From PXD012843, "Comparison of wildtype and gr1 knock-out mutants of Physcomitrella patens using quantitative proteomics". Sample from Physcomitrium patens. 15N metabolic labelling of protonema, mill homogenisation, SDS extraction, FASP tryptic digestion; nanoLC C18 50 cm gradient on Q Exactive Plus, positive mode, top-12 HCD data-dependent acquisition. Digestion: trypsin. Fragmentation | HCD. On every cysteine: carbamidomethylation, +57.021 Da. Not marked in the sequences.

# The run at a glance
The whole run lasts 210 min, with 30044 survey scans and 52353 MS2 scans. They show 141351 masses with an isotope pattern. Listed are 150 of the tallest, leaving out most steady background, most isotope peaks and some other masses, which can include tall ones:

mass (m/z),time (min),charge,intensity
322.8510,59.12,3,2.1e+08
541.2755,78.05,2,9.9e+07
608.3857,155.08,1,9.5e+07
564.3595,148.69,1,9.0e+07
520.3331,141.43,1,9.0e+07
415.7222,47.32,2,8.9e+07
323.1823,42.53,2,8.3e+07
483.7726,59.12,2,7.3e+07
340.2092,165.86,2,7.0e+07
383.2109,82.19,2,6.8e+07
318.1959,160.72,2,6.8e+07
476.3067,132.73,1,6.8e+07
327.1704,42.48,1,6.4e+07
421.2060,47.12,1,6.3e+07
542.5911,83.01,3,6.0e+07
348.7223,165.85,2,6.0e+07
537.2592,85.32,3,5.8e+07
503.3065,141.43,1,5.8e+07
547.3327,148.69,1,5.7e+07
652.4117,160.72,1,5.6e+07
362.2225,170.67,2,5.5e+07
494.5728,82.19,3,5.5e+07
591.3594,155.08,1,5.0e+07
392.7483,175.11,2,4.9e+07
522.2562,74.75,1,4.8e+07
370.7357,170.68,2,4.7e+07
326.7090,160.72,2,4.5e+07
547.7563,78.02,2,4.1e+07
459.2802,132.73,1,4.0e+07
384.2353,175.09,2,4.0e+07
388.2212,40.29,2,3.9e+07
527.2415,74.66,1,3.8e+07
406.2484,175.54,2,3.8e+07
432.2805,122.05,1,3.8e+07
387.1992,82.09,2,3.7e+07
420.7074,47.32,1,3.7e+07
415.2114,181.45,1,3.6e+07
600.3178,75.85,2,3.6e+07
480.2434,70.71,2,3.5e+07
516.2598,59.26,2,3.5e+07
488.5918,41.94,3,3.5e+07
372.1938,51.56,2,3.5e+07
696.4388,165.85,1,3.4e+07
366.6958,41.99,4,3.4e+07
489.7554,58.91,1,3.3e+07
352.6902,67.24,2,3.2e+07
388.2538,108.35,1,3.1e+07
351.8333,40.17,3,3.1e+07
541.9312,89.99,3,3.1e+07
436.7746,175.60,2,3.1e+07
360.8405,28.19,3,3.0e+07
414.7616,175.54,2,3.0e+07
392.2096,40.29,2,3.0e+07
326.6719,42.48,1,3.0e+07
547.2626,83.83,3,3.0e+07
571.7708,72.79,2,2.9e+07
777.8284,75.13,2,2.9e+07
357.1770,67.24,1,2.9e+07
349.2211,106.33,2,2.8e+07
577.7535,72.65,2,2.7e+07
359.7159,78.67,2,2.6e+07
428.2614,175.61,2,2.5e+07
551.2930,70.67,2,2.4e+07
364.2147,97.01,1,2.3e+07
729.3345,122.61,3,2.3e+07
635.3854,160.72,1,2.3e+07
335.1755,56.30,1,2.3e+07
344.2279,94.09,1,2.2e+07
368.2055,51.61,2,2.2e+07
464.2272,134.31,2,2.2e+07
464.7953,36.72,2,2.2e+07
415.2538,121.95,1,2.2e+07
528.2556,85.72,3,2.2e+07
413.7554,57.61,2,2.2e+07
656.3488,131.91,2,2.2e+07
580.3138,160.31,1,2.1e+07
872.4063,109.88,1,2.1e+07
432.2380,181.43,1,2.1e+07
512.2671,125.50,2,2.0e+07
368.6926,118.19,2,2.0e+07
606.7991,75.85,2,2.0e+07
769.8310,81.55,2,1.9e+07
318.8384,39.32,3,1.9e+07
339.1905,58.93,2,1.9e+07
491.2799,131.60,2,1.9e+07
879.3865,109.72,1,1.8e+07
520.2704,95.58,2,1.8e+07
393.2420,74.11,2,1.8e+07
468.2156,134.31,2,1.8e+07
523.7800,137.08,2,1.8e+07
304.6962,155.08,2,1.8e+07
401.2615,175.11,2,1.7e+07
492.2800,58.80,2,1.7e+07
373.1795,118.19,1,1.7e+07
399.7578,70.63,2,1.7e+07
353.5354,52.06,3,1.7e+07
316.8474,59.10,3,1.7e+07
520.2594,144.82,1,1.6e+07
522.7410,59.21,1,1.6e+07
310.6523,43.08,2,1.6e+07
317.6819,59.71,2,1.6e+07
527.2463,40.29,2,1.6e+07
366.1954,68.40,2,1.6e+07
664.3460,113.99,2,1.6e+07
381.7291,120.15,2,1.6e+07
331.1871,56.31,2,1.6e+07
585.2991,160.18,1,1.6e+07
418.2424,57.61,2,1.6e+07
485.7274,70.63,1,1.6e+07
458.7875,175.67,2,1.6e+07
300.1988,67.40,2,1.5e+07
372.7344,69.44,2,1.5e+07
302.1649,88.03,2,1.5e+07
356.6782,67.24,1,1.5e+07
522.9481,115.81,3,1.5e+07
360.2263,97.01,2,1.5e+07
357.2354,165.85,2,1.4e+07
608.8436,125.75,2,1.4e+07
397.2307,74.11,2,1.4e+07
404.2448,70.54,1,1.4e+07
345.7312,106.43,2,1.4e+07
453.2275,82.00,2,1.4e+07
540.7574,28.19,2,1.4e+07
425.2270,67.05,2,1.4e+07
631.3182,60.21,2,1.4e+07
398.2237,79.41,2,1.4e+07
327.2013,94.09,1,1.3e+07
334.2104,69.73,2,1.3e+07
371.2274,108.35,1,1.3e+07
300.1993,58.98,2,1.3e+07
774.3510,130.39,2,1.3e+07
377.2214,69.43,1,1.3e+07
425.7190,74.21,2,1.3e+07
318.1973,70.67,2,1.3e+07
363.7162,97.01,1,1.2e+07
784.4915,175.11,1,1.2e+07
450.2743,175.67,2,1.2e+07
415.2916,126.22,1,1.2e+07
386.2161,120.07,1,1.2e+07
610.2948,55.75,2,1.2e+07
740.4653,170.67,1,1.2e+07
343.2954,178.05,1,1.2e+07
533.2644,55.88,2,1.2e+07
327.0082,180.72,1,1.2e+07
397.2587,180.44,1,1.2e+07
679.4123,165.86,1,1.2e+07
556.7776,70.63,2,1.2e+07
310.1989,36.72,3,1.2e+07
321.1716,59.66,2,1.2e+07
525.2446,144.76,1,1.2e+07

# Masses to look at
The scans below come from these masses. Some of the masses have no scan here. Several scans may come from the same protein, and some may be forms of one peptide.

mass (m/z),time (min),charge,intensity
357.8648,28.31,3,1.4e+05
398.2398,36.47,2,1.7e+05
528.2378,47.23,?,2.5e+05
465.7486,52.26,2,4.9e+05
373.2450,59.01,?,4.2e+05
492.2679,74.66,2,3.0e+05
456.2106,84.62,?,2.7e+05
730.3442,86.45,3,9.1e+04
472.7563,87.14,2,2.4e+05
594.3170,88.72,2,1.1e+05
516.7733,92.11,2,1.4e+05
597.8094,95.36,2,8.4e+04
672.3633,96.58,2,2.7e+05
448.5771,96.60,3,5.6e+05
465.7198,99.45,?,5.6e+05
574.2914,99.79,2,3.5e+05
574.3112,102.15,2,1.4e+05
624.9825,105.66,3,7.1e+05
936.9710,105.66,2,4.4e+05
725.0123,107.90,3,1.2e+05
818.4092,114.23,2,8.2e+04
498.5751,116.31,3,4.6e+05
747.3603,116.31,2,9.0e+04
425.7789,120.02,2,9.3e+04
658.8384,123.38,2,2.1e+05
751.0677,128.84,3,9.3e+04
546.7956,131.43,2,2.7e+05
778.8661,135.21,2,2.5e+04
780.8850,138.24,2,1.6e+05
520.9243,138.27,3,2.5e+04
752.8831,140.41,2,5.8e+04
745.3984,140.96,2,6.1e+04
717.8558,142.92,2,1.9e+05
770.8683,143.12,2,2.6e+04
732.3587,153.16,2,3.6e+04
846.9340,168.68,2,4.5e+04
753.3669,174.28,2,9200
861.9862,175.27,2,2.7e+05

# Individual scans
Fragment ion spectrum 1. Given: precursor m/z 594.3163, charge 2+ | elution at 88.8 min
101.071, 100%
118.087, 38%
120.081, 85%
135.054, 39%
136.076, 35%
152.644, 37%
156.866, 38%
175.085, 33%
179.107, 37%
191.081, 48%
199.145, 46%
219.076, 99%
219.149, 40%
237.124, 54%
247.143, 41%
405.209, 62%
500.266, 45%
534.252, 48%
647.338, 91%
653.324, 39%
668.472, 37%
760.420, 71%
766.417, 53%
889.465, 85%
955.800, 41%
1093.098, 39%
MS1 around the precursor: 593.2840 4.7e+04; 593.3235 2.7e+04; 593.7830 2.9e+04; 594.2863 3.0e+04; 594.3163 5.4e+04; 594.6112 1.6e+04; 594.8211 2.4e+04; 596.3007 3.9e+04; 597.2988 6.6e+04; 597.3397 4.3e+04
Rank 1: IGQEIIETER
Estimated confidence: near certain, 99%
Marked peaks: {"101.071": "imm(Q)", "405.209": "y3", "534.252": "y4", "647.338": "y5", "760.420": "y6", "889.465": "y7"}

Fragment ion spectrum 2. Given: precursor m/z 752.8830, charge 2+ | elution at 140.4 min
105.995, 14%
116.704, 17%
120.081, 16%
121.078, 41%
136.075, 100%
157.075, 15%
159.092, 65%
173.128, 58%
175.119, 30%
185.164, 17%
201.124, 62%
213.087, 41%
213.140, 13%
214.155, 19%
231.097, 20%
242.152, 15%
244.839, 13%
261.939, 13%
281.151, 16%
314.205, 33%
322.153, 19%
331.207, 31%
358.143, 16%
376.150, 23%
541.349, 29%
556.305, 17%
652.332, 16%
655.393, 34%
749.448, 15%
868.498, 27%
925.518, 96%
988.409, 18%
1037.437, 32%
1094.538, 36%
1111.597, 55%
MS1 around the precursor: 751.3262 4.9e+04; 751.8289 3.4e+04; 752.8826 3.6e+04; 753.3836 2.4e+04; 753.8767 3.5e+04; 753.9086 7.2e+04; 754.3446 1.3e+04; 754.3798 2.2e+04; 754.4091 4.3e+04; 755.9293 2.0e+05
Rank 1: ETYWGNVNPIGVR
Estimated confidence: near certain, 99%
Marked peaks: {"136.075": "imm(Y)", "159.092": "imm(W)", "175.119": "y1", "213.087": "b2-H2O", "231.097": "b2", "331.207": "y3", "376.150": "b3-H2O", "541.349": "y5", "556.305": "y10^2", "655.393": "y6", "868.498": "y8", "925.518": "y9", "1111.597": "y10"}

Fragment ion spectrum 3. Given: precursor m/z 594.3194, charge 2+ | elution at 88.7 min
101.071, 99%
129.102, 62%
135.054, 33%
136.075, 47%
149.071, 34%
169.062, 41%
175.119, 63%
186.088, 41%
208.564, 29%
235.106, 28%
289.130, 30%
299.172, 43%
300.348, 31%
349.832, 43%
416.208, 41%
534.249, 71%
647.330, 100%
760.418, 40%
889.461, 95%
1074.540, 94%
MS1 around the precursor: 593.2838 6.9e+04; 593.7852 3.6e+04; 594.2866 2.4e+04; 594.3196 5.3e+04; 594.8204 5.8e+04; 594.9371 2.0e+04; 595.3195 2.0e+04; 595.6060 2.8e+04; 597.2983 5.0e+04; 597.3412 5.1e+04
The same precursor as scan 1 and at about the same time. Recurring here: scan 1's y4, y5, y6 and y7.
Rank 1: IGQEIIETER
Estimated confidence: near certain, 99%
Marked peaks: {"101.071": "imm(Q)", "175.119": "y1", "186.088": "internal-GQ", "299.172": "b3", "534.249": "y4", "647.330": "y5", "760.418": "y6", "889.461": "y7", "1074.540": "y9"}

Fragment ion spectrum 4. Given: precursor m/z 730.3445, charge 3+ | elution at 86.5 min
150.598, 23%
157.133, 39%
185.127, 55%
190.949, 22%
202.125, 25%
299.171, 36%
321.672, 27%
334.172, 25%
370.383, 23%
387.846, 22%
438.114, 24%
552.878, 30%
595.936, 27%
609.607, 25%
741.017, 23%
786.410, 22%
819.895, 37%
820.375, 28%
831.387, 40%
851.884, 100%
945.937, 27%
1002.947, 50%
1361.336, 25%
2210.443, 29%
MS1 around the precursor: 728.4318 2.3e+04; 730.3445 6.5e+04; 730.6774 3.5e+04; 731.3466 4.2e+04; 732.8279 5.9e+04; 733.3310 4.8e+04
Rank 1: LANSTPM[Oxidation]NELRDPEEDSVR
Estimated confidence: toss-up, 60%
Marked peaks: {"157.133": "a2", "185.127": "b2", "299.171": "b3", "831.387": "y7", "851.884": "y14^2", "945.937": "y16^2", "1002.947": "y17^2"}

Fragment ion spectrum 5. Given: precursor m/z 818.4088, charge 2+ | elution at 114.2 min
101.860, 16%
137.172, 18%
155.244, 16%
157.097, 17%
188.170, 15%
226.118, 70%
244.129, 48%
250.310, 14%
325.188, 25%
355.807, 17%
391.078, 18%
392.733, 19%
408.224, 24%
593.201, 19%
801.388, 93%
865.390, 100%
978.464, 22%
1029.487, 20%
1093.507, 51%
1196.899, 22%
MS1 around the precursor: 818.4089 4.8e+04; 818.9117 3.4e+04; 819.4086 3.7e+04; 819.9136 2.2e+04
Rank 1: VGSVSIDLPAM[Oxidation]M[Oxidation]QQK
Estimated confidence: very likely, 90%
Marked peaks: {"157.097": "b2", "226.118": "b3-H2O", "244.129": "b3", "325.188": "b4-H2O", "801.388": "y7-CH4SO", "865.390": "y7", "1093.507": "y9"}

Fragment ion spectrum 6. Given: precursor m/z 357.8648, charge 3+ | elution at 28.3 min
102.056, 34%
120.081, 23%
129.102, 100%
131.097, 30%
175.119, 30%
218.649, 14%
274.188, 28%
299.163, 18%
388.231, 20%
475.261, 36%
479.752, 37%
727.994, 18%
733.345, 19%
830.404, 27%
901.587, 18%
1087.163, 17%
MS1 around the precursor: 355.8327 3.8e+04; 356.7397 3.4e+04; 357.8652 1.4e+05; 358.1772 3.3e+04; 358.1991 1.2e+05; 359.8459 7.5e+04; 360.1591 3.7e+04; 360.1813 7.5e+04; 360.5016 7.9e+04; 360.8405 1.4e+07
Rank 1: IKPEESNVR
Estimated confidence: near certain, 99%
Marked peaks: {"102.056": "imm(E)", "175.119": "y1", "274.188": "y2", "299.163": "b5^2", "388.231": "y3", "475.261": "y4", "479.752": "y8^2", "733.345": "y6", "830.404": "y7"}

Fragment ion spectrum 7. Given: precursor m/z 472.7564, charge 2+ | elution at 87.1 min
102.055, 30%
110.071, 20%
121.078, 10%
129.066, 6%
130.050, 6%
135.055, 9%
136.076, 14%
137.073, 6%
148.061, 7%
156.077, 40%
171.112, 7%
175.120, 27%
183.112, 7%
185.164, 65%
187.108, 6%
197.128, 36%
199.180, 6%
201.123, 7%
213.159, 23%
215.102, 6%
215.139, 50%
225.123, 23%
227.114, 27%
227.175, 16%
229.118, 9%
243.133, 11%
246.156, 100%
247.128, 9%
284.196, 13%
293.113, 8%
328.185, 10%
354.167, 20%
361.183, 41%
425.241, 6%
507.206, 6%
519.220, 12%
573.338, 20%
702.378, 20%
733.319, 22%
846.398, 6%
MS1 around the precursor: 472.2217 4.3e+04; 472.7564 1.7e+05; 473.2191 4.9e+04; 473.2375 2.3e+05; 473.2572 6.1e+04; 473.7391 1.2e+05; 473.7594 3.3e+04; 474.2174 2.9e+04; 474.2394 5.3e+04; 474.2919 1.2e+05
Rank 1: ELEGVLER
Estimated confidence: toss-up, 55%
Marked peaks: {"102.055": "a1", "175.120": "y1", "215.139": "a2", "225.123": "b2-H2O", "243.133": "b2", "354.167": "b3-H2O", "573.338": "y5", "702.378": "y6"}

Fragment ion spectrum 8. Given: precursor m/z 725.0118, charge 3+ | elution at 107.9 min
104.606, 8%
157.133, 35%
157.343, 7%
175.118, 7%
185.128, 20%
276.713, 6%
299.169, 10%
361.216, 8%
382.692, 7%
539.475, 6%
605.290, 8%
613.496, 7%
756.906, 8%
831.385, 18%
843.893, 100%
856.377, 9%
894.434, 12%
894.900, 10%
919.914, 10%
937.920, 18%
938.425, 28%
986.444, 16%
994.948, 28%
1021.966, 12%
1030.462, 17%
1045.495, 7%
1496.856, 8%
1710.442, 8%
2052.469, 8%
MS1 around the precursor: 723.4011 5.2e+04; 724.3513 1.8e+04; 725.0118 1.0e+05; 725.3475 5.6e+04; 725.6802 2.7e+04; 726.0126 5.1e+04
Rank 1: LANSTPMNELRDPEEDSVR
Estimated confidence: very likely, 90%
Marked peaks: {"157.133": "a2", "175.118": "y1", "185.128": "b2", "299.169": "b3", "361.216": "y3", "605.290": "y5", "831.385": "y7", "843.893": "y14^2", "937.920": "y16^2", "938.425": "y16^2 13C", "986.444": "y17-NH3^2", "994.948": "y17^2", "1021.966": "y18-NH3^2", "1030.462": "y18^2"}

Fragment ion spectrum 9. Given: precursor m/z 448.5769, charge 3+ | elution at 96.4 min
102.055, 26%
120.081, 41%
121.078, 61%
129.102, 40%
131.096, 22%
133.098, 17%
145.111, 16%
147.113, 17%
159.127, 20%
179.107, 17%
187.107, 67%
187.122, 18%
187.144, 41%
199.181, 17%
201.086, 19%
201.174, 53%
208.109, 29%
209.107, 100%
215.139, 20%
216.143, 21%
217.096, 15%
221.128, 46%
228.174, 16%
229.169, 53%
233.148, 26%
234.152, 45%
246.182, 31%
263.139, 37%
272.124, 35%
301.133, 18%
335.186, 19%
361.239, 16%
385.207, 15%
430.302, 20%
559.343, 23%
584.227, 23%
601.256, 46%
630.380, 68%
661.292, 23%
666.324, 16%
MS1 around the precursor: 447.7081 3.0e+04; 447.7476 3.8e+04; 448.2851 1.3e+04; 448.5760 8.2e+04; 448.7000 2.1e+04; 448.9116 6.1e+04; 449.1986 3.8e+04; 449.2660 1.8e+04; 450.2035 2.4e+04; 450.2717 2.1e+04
Rank 1: DNKNEIAEALVK
Estimated confidence: near certain, 99%
Marked peaks: {"102.055": "imm(E)", "129.102": "y1-H2O", "147.113": "y1", "246.182": "y2", "301.133": "b5^2", "430.302": "y4", "559.343": "y5", "584.227": "b5-NH3", "601.256": "b5", "630.380": "y6"}

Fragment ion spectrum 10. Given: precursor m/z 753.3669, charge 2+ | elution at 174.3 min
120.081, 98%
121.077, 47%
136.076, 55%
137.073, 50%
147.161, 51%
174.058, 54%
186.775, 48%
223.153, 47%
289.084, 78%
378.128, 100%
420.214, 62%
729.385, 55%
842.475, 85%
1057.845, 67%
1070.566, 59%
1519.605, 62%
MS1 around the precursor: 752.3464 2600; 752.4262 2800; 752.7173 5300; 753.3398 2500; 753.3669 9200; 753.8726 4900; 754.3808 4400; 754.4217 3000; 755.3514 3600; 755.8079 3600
Rank 1: [Acetyl]-MDFDIIDDVKPR
Estimated confidence: very likely, 90%
Marked peaks: {"120.081": "imm(F)", "174.058": "b1", "289.084": "b2", "378.128": "internal-DFD", "729.385": "y6", "842.475": "y7"}

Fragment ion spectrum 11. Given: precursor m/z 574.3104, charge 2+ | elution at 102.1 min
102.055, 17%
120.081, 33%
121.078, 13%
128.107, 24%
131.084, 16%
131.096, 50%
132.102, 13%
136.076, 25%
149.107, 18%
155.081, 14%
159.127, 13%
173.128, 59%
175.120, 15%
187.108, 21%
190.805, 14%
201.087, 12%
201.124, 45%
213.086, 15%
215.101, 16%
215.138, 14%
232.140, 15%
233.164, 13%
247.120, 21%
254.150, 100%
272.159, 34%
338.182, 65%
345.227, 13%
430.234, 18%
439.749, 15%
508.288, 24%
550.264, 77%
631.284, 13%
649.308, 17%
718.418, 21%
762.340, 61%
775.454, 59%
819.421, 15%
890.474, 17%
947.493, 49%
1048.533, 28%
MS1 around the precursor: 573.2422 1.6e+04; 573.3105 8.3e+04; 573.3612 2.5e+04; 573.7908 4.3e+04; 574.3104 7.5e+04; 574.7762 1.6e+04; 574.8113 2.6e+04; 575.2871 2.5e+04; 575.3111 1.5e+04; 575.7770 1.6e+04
Rank 1: VTGN[Deamidated]GPIYLGR
Estimated confidence: toss-up, 50%
Alternative assignments: VTGN[Deamidated]GPIYIGR [toss-up, 50%]
Marked peaks, assuming the first: {"136.076": "imm(Y)", "173.128": "a2", "175.120": "y1", "201.124": "b2", "232.140": "y2", "345.227": "y3", "508.288": "y4", "718.418": "y6", "775.454": "y7", "890.474": "y8", "947.493": "y9", "1048.533": "y10"}

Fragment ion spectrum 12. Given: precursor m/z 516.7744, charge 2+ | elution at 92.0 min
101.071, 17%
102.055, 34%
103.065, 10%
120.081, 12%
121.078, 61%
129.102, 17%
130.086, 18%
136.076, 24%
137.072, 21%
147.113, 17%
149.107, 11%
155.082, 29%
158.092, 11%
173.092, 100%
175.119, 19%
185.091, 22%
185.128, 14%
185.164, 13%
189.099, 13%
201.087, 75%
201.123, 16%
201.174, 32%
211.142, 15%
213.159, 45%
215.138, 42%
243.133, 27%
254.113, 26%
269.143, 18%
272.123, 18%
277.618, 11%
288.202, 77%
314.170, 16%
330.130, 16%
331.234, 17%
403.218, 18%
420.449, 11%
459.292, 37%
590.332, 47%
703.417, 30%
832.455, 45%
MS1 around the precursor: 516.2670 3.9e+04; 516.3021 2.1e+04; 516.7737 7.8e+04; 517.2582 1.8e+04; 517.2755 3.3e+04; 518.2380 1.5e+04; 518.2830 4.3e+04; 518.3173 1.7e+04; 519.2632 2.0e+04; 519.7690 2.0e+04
Rank 1: AEEIMGAAIK
Estimated confidence: near certain, 99%
Marked peaks: {"102.055": "imm(E)", "129.102": "y1-H2O", "130.086": "y1-NH3", "147.113": "y1", "173.092": "a2", "201.087": "b2", "330.130": "b3", "331.234": "y3", "459.292": "y5", "590.332": "y6", "703.417": "y7", "832.455": "y8"}

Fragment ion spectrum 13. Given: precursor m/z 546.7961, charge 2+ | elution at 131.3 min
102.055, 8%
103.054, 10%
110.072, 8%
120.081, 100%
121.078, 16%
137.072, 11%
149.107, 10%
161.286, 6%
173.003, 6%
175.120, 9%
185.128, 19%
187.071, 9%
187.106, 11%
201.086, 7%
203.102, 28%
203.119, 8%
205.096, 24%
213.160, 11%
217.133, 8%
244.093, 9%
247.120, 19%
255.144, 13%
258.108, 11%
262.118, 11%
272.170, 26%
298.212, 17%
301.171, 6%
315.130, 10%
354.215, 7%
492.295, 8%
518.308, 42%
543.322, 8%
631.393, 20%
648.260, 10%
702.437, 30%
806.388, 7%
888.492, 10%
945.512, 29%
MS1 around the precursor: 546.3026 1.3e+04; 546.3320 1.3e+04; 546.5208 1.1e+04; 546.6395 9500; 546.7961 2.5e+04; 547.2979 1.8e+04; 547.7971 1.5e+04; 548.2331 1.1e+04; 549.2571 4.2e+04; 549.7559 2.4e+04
Rank 1: FGGEAIFVPR
Estimated confidence: near certain, 99%
Marked peaks: {"102.055": "imm(E)", "120.081": "imm(F)", "175.120": "y1", "185.128": "internal-AI", "187.071": "internal-GE", "201.086": "internal-EA", "205.096": "b2", "244.093": "internal-GGE", "255.144": "y2-NH3", "258.108": "internal-GEA", "262.118": "b3", "272.170": "y2", "315.130": "internal-GGEA", "354.215": "y3-NH3", "518.308": "y4", "631.393": "y5", "702.437": "y6", "888.492": "y8", "945.512": "y9"}

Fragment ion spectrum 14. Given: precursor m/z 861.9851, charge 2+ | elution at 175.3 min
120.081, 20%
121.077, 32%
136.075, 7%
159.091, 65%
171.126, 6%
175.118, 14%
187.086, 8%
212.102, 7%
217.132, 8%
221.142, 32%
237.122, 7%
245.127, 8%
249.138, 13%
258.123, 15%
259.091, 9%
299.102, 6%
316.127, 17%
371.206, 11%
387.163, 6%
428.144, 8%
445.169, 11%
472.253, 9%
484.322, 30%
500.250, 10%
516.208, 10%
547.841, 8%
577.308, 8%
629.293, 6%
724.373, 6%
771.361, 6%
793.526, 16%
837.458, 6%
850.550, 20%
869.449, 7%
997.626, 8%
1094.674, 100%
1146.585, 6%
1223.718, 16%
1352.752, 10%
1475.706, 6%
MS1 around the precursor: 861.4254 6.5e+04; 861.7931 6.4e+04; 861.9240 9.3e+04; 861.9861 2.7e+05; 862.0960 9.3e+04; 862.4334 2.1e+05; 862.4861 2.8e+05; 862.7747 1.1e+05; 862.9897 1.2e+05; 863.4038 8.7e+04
Rank 1: IAWEEPFGPVIPVIR
Estimated confidence: likely, 65%
Alternative assignments: IAWEEPFGPVIPVLR [long shot, 35%]
Marked peaks, assuming the first: {"120.081": "imm(F)", "159.091": "imm(W)", "175.118": "y1", "217.132": "internal-PF-CO", "245.127": "internal-PF", "258.123": "internal-AW", "259.091": "internal-EE", "316.127": "internal-WE", "371.206": "b3", "387.163": "internal-AWE", "445.169": "internal-WEE", "472.253": "a4", "484.322": "y4", "500.250": "b4", "516.208": "internal-AWEE", "547.841": "y10^2", "629.293": "b5", "793.526": "y7", "850.550": "y8", "997.626": "y9", "1094.674": "y10", "1223.718": "y11", "1352.752": "y12"}

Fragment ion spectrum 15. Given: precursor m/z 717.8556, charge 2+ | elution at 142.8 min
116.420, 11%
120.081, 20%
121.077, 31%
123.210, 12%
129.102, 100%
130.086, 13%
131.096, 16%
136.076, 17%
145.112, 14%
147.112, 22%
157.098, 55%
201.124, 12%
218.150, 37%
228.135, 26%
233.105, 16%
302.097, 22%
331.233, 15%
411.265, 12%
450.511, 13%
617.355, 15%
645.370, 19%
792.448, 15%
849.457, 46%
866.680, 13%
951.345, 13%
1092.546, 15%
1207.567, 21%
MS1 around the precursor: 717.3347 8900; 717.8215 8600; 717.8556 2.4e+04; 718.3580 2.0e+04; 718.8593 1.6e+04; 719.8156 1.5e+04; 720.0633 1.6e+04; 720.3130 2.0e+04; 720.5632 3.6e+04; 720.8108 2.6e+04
Rank 1: GVADDQGFGWAIAK
Estimated confidence: near certain, 99%
Marked peaks: {"120.081": "imm(F)", "129.102": "a2", "130.086": "y1-NH3", "147.112": "y1", "157.098": "b2", "201.124": "y2-NH3", "218.150": "y2", "228.135": "b3", "302.097": "internal-ADD", "331.233": "y3", "645.370": "y6", "792.448": "y7", "849.457": "y8", "1092.546": "y10", "1207.567": "y11"}

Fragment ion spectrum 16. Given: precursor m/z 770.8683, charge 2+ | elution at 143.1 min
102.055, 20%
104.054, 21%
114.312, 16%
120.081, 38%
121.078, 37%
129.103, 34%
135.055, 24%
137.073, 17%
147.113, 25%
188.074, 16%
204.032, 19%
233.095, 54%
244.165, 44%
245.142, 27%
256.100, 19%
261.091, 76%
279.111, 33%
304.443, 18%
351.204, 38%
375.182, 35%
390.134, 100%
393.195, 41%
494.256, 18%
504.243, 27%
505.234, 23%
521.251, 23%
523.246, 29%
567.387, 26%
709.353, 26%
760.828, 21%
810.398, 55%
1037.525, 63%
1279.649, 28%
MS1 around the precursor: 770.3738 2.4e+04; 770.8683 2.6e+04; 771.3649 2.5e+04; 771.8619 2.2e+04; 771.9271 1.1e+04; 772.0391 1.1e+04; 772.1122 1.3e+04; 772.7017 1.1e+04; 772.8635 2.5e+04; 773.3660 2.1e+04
Rank 1: MEEINLTTAADGFK with an M+1 precursor
Estimated confidence: very likely, 90%
Marked peaks: {"102.055": "imm(E)", "104.054": "imm(M)", "120.081": "imm(F)", "129.103": "y1-H2O", "147.113": "y1", "233.095": "a2", "261.091": "b2", "351.204": "y3", "390.134": "b3", "709.353": "y7", "810.398": "y8", "1037.525": "y10", "1279.649": "y12"}

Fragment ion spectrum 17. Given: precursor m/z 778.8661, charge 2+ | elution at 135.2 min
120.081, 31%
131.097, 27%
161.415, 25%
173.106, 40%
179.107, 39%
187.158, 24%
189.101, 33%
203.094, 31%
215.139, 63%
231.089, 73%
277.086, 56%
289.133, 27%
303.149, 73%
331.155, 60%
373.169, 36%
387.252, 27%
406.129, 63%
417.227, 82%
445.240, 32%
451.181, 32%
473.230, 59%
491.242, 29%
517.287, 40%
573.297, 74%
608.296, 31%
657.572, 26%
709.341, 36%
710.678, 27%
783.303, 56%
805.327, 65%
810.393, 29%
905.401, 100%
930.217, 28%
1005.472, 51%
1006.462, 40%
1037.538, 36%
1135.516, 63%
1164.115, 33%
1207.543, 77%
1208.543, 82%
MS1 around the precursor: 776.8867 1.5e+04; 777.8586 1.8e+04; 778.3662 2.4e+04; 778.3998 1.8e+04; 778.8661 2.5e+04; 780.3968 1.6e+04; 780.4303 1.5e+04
Rank 1: M[Oxidation]EEINLTTAADGFK with an M+1 precursor
Estimated confidence: likely, 70%
Marked peaks: {"120.081": "imm(F)", "277.086": "b2", "406.129": "b3", "608.296": "y6", "709.341": "y7", "810.393": "y8", "1037.538": "y10"}

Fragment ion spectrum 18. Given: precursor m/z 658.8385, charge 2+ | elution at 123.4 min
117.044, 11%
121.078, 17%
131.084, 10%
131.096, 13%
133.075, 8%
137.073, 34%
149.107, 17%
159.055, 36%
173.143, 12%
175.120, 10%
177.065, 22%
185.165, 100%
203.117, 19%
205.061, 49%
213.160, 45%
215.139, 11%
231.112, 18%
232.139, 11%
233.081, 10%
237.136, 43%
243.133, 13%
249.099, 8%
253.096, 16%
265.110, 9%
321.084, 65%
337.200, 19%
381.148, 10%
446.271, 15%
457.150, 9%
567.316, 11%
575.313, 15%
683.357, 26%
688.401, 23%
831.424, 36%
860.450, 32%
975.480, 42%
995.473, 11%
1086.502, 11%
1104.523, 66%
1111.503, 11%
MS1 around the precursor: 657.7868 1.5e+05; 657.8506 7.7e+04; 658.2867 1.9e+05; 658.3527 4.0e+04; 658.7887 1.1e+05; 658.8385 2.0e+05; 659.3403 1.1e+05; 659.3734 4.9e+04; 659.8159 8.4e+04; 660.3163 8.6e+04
Rank 1: VLEDGDLETLGR
Estimated confidence: near certain, 99%
Marked peaks: {"175.120": "y1", "185.165": "a2", "213.160": "b2", "232.139": "y2", "446.271": "y4", "575.313": "y5", "688.401": "y6", "860.450": "y8", "975.480": "y9", "1086.502": "y10-H2O", "1104.523": "y10"}

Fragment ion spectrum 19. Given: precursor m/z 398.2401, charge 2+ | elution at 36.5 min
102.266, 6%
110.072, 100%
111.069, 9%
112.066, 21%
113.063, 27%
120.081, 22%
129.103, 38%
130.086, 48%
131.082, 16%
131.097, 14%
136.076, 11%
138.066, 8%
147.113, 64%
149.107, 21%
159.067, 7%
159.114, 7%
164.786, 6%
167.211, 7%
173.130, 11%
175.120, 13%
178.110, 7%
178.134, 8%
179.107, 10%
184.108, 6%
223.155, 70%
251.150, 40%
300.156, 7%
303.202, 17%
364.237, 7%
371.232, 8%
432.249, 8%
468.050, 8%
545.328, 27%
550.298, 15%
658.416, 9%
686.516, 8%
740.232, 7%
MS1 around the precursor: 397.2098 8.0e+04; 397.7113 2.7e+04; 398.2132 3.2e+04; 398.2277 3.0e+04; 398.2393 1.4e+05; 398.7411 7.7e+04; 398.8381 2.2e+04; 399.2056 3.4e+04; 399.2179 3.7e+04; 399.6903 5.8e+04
Rank 1: HIIEGVK
Estimated confidence: near certain, 98%
Marked peaks: {"110.072": "imm(H)", "129.103": "y1-H2O", "130.086": "y1-NH3", "147.113": "y1", "223.155": "a2", "251.150": "b2", "300.156": "internal-IEG", "303.202": "y3", "364.237": "b3", "432.249": "y4", "545.328": "y5", "550.298": "b5", "658.416": "y6"}

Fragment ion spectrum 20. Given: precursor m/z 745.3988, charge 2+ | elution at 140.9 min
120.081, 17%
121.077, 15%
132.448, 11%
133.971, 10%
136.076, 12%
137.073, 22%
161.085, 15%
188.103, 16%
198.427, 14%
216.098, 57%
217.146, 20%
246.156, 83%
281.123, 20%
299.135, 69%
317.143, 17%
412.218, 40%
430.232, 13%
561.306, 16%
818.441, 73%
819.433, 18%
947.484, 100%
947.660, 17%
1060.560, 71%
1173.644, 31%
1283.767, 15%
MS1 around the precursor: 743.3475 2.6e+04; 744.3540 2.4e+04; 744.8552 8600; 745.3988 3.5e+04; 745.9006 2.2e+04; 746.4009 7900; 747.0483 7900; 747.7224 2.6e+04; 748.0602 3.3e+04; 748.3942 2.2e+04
Rank 1: NTTLLEGSLSLDAR
Estimated confidence: near certain, 99%
Marked peaks: {"188.103": "a2", "216.098": "b2", "246.156": "y2", "299.135": "b3-H2O", "317.143": "b3", "412.218": "b4-H2O", "430.232": "b4", "561.306": "y5", "818.441": "y8", "947.484": "y9", "1060.560": "y10", "1173.644": "y11"}

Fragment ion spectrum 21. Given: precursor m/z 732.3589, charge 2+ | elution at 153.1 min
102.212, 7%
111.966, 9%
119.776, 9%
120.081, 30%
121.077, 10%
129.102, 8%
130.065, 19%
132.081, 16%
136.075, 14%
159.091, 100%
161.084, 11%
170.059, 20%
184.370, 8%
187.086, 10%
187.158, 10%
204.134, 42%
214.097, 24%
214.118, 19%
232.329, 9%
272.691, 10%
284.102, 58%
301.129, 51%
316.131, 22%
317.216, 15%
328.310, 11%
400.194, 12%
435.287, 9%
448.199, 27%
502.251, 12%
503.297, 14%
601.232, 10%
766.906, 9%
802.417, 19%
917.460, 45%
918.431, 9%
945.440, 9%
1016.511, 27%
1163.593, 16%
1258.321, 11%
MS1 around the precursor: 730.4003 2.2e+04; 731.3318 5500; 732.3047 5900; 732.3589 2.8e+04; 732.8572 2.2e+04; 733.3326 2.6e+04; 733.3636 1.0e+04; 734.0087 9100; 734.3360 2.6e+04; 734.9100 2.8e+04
Rank 1: WNFVDGNQWIGK
Estimated confidence: near certain, 99%
Marked peaks: {"120.081": "imm(F)", "129.102": "y1-H2O", "159.091": "imm(W)", "204.134": "y2", "284.102": "b2-NH3", "301.129": "b2", "317.216": "y3", "448.199": "b3", "503.297": "y4", "802.417": "y7", "917.460": "y8", "1016.511": "y9", "1163.593": "y10"}

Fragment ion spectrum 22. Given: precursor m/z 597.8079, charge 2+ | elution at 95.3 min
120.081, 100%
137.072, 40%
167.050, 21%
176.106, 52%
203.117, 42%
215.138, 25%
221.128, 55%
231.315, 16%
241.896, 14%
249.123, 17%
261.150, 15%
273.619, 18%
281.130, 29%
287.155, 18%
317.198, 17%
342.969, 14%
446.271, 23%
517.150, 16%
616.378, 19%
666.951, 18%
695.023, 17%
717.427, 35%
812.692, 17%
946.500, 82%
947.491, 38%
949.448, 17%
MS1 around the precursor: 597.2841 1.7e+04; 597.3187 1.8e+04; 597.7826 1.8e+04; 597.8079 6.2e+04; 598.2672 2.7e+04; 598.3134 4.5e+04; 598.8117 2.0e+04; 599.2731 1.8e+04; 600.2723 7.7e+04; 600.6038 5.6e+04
Rank 1: FTGGDTGIAISR
Estimated confidence: likely, 80%
Marked peaks: {"120.081": "imm(F)", "221.128": "a2", "249.123": "b2", "446.271": "y4", "616.378": "y6", "717.427": "y7", "946.500": "y10"}

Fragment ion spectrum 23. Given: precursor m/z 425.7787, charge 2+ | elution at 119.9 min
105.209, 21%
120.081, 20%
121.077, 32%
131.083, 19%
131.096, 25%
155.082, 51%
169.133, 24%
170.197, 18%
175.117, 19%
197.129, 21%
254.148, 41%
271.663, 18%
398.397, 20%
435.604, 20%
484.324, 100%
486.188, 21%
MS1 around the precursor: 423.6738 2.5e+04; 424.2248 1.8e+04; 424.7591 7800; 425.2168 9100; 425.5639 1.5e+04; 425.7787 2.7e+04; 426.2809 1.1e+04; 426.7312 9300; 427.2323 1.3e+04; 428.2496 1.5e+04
Rank 1: GPVIPVIR
Estimated confidence: toss-up, 60%
Alternative assignments: GPVIPVLR [long shot, 30%]; GPVLPVLR [long shot, 5%]
Marked peaks, assuming the first: {"155.082": "b2", "169.133": "internal-PV-CO", "175.117": "y1", "197.129": "internal-PV", "254.148": "b3", "484.324": "y4"}

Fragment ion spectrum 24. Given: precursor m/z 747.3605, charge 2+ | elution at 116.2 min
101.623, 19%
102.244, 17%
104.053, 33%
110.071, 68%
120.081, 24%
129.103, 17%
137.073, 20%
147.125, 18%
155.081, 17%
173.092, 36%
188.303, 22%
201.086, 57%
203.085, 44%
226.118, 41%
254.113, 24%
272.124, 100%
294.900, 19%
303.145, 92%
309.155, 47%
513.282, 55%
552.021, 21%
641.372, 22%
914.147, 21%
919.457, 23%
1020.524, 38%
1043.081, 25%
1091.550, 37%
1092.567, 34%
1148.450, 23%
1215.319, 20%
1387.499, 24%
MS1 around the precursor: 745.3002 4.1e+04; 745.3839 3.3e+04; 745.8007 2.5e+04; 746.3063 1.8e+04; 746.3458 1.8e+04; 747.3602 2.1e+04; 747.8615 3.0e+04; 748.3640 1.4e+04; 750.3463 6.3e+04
Rank 1: EAAMATYDKPIHF
Estimated confidence: near certain, 99%
Marked peaks: {"104.053": "imm(M)", "110.071": "imm(H)", "120.081": "imm(F)", "173.092": "a2", "201.086": "b2", "203.085": "internal-AM", "254.113": "b3-H2O", "272.124": "b3", "303.145": "y2", "513.282": "y4", "641.372": "y5", "1091.550": "y9"}

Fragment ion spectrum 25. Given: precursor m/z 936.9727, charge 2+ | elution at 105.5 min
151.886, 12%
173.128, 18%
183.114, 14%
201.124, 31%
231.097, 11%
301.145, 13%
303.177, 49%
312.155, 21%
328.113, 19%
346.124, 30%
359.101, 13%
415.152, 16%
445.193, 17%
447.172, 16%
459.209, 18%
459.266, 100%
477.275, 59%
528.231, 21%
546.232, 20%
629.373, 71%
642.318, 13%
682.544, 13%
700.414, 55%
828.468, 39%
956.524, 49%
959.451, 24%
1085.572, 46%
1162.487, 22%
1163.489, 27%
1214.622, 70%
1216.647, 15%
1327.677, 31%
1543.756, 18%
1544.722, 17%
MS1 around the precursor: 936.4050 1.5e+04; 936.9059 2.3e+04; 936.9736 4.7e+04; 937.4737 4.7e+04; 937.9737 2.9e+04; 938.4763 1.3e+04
Rank 1: VTEDTLEEQQAGIGVQR
Estimated confidence: near certain, 99%
Marked peaks: {"173.128": "a2", "183.114": "b2-H2O", "201.124": "b2", "231.097": "internal-TE", "303.177": "y2", "312.155": "b3-H2O", "328.113": "internal-TED-H2O", "346.124": "internal-TED", "445.193": "b4", "447.172": "internal-TEDT", "459.209": "internal-EDTL", "459.266": "y4", "528.231": "b5-H2O", "546.232": "b5", "629.373": "y6", "700.414": "y7", "828.468": "y8", "956.524": "y9", "1085.572": "y10", "1214.622": "y11", "1327.677": "y12", "1543.756": "y14"}

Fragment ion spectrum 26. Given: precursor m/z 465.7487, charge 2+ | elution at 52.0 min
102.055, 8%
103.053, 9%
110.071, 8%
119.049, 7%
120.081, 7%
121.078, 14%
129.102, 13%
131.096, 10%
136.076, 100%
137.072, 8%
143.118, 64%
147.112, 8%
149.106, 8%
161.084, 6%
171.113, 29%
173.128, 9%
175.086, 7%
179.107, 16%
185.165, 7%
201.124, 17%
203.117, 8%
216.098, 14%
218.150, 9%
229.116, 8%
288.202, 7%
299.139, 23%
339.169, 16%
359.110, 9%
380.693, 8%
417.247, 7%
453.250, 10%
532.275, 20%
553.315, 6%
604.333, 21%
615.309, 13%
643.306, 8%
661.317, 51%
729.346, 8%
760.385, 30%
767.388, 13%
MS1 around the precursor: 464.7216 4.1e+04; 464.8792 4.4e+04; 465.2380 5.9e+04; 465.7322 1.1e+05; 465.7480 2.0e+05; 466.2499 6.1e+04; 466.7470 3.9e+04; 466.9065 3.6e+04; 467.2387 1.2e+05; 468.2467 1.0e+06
Rank 1: GLVEDAQAK
Estimated confidence: near certain, 99%
Marked peaks: {"102.055": "imm(E)", "129.102": "y1-H2O", "143.118": "a2", "147.112": "y1", "171.113": "b2", "201.124": "y2-NH3", "218.150": "y2", "380.693": "y7^2", "417.247": "y4", "532.275": "y5", "643.306": "y6-H2O", "661.317": "y6", "760.385": "y7"}

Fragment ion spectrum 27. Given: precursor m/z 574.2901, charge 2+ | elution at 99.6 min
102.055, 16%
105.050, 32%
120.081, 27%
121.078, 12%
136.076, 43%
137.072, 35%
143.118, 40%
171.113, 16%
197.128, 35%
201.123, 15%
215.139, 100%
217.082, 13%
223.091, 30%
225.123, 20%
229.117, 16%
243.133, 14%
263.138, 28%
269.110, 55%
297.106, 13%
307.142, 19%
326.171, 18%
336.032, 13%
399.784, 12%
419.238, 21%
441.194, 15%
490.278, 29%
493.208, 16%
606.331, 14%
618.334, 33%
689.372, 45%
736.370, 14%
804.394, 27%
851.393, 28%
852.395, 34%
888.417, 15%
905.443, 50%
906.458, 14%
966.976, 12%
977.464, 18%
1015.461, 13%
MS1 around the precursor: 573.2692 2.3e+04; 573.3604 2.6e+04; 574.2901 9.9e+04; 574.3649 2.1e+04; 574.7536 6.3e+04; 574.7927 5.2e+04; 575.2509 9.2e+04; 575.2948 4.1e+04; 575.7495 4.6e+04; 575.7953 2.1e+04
Rank 1: ELTDAQARPF
Estimated confidence: near certain, 99%
Marked peaks: {"102.055": "a1", "120.081": "imm(F)", "215.139": "a2", "217.082": "internal-TD", "225.123": "b2-H2O", "243.133": "b2", "263.138": "y2", "326.171": "b3-H2O", "419.238": "y3", "441.194": "b4-H2O", "490.278": "y4", "618.334": "y5", "689.372": "y6", "804.394": "y7", "888.417": "y8-NH3", "905.443": "y8"}

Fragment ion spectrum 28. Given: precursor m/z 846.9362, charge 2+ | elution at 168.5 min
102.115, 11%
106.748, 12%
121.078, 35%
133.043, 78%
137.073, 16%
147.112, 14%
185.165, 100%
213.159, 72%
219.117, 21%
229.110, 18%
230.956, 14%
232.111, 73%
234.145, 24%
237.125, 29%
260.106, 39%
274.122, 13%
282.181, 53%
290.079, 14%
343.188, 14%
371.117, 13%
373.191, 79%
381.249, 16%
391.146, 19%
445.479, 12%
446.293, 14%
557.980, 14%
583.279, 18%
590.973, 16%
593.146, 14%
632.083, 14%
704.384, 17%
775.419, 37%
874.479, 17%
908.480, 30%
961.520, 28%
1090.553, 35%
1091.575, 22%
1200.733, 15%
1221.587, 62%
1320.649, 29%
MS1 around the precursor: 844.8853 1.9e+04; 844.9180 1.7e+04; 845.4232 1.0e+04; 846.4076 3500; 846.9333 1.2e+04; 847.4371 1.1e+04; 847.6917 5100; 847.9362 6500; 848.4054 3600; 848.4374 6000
Rank 1: VICVMESVAEELVSK
Estimated confidence: near certain, 99%
Marked peaks: {"133.043": "imm(C(cam))", "147.112": "y1", "185.165": "a2", "213.159": "b2", "232.111": "internal-CV-CO", "234.145": "y2", "260.106": "internal-CV", "274.122": "internal-IC", "373.191": "b3", "391.146": "internal-CVM", "446.293": "y4", "704.384": "y6", "775.419": "y7", "874.479": "y8", "961.520": "y9", "1090.553": "y10", "1221.587": "y11", "1320.649": "y12"}

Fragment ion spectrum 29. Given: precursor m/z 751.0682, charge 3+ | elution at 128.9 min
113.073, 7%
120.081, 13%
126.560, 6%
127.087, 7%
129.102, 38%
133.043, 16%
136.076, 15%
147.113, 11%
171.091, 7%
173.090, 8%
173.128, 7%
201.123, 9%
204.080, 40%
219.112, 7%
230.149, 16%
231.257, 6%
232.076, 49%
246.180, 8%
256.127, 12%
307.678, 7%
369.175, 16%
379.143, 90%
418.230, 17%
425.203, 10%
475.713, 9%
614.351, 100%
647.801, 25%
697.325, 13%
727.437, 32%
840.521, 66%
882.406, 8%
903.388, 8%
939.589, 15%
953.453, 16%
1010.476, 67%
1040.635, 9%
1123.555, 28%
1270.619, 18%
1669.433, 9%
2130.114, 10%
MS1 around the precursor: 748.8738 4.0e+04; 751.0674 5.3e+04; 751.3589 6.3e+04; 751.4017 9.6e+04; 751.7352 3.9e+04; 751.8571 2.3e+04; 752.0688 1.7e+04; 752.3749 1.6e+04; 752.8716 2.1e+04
Rank 1: TKYDSSANTATATVIIPVGDVK
Estimated confidence: very likely, 90%
Marked peaks: {"129.102": "y1-H2O", "136.076": "imm(Y)", "147.113": "y1", "173.090": "internal-TA", "173.128": "internal-TV-CO", "201.123": "internal-TV", "230.149": "b2", "246.180": "y2", "307.678": "y6^2", "369.175": "internal-PVGD", "418.230": "y4", "475.713": "b9-H2O^2", "614.351": "y6", "647.801": "b13-H2O^2", "697.325": "b14-H2O^2", "727.437": "y7", "840.521": "y8", "939.589": "y9", "1040.635": "y10"}
Apparently also in the isolation window: CAFLGAQDTLYDK, 2+, precursor 751.36. Ions: b2 232.076, b3 379.143, y3 425.203, y8 953.453, y9 1010.476

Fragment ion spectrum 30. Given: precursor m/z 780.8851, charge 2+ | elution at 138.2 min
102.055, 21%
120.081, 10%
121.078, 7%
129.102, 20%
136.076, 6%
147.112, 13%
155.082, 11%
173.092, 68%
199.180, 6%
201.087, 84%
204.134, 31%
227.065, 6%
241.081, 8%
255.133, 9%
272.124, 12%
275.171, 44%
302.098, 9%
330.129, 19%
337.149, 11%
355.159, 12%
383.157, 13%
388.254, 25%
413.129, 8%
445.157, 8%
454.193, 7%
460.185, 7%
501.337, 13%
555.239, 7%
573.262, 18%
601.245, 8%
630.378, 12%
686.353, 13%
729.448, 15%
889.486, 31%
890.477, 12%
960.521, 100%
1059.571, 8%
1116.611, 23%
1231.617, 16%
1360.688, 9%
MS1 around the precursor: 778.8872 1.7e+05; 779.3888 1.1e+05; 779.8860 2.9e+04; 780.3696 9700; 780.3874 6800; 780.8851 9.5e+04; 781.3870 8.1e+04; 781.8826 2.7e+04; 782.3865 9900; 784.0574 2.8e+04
Rank 1: AEEDGVACVELLAGK
Estimated confidence: near certain, 99%
Marked peaks: {"102.055": "imm(E)", "129.102": "y1-H2O", "147.112": "y1", "173.092": "a2", "201.087": "b2", "204.134": "y2", "272.124": "internal-DGV", "275.171": "y3", "302.098": "internal-EDG", "330.129": "b3", "388.254": "y4", "445.157": "b4", "460.185": "internal-ACVE", "501.337": "y5", "601.245": "b6", "630.378": "y6", "729.448": "y7", "889.486": "y8", "960.521": "y9", "1059.571": "y10", "1116.611": "y11", "1231.617": "y12", "1360.688": "y13"}

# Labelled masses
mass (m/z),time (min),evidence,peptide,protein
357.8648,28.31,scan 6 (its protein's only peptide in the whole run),IKPEESNVR,MICOS complex subunit MIC60 (A0A2K1KWC4) (rests on one peptide)
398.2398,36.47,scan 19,HIIEGVK,Probable voltage-gated potassium channel subunit beta (A9SIQ5)
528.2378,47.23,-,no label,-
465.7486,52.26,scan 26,GLVEDAQAK,ALDH11A5
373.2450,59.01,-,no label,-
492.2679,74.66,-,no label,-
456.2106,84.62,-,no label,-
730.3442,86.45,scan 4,LANSTPM[Oxidation]NELRDPEEDSVR (uncertain),"Cytochrome b-c1 complex subunit Rieske, mitochondrial (A0A2K1IIJ4), if the peptide is right"
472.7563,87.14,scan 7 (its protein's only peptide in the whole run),ELEGVLER (uncertain),"DUF7025 domain-containing protein (A0A2K1J1M5), if the peptide is right (rests on one peptide)"
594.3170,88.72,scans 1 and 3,IGQEIIETER,N-carbamoylputrescine amidase (A0A7I4EY57)
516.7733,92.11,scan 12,AEEIMGAAIK,Probable voltage-gated potassium channel subunit beta (A9SIQ5)
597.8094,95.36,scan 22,FTGGDTGIAISR (uncertain),"ALDH11A5, if the peptide is right"
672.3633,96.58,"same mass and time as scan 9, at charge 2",DNKNEIAEALVK,ALDH11A5
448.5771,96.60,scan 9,DNKNEIAEALVK,ALDH11A5
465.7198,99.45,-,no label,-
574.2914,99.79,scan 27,ELTDAQARPF,Pectinesterase (A0A2K1IDC6)
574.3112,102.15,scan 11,VTGN[Deamidated]GPIYLGR (I or L uncertain),Pectinesterase (A0A2K1IDC6)
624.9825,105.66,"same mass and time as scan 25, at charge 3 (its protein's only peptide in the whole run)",VTEDTLEEQQAGIGVQR,FTR1 (rests on one peptide)
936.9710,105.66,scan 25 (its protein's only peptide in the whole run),VTEDTLEEQQAGIGVQR,FTR1 (rests on one peptide)
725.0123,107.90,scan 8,LANSTPMNELRDPEEDSVR,"Cytochrome b-c1 complex subunit Rieske, mitochondrial (A0A2K1IIJ4)"
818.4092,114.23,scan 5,VGSVSIDLPAM[Oxidation]M[Oxidation]QQK,Dihydrolipoyl dehydrogenase (A9SNH9)
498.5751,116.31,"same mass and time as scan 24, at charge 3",EAAMATYDKPIHF,Dihydrolipoyl dehydrogenase (A9SNH9)
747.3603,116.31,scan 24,EAAMATYDKPIHF,Dihydrolipoyl dehydrogenase (A9SNH9)
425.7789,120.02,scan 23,GPVIPVIR (I or L uncertain),ALDH11A5
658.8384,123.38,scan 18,VLEDGDLETLGR,"carotenoid 9,10-dioxygenase (A9RJA4)"
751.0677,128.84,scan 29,TKYDSSANTATATVIIPVGDVK,"Outer envelope pore protein 24, chloroplastic (A9SX44)"
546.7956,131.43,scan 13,FGGEAIFVPR,"carotenoid 9,10-dioxygenase (A9RJA4)"
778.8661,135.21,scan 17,M[Oxidation]EEINLTTAADGFK with an M+1 precursor (uncertain),"carotenoid 9,10-dioxygenase (A9RJA4), if the peptide is right"
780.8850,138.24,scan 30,AEEDGVACVELLAGK,Dihydrolipoyl dehydrogenase (A9SNH9)
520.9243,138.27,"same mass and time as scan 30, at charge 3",AEEDGVACVELLAGK,Dihydrolipoyl dehydrogenase (A9SNH9)
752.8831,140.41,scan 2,ETYWGNVNPIGVR,UDP-glucuronate decarboxylase (A0A2K1JYN4)
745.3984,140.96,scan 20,NTTLLEGSLSLDAR,"Outer envelope pore protein 24, chloroplastic (A9SX44)"
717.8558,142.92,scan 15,GVADDQGFGWAIAK,enoyl-[acyl-carrier-protein] reductase (NADH) (A0A2K1K2V8)
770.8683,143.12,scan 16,MEEINLTTAADGFK with an M+1 precursor,"carotenoid 9,10-dioxygenase (A9RJA4)"
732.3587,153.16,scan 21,WNFVDGNQWIGK,Pectinesterase (A0A2K1IDC6)
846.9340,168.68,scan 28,VICVMESVAEELVSK,ALDH11A5
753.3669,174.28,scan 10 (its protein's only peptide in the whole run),[Acetyl]-MDFDIIDDVKPR,Myb-like domain-containing protein (A9SFB8) (rests on one peptide)
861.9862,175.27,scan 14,IAWEEPFGPVIPVIR (I or L uncertain),ALDH11A5

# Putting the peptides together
- Scans 5, 24 and 30: 3 peptides of Dihydrolipoyl dehydrogenase (LOC112294508, A9SNH9). These scans cover residues 110-124, 361-375 and 491-503 of its 503 residues.
- Scans 9, 14, 23, 26 and 28: 5 peptides of NADP-dependent glyceraldehyde-3-phosphate dehydrogenase (ALDH11A5, Q6RCS1). These scans cover residues 90-101, 303-317, 350-358 and 387-401 of its 496 residues. Scan 22 may belong here too.
- Scans 11, 21 and 27: 3 peptides of Pectinesterase (LOC112277451, A0A2K1IDC6). These scans cover residues 282-292, 351-360 and 363-374 of its 375 residues.
- Scans 12 and 19: 2 peptides of Probable voltage-gated potassium channel subunit beta (LOC112292766, A9SIQ5). These scans cover residues 59-68 and 99-105 of its 323 residues.
- Scans 13, 16 and 18: 3 peptides of carotenoid 9,10-dioxygenase (LOC112275097, A9RJA4). These scans cover residues 195-206, 353-366 and 462-471 of its 538 residues. Scan 17 may belong here too.
- Scans 20 and 29: 2 peptides of Outer envelope pore protein 24, chloroplastic (LOC112286975, A9SX44). These scans cover residues 8-29 and 97-110 of its 214 residues.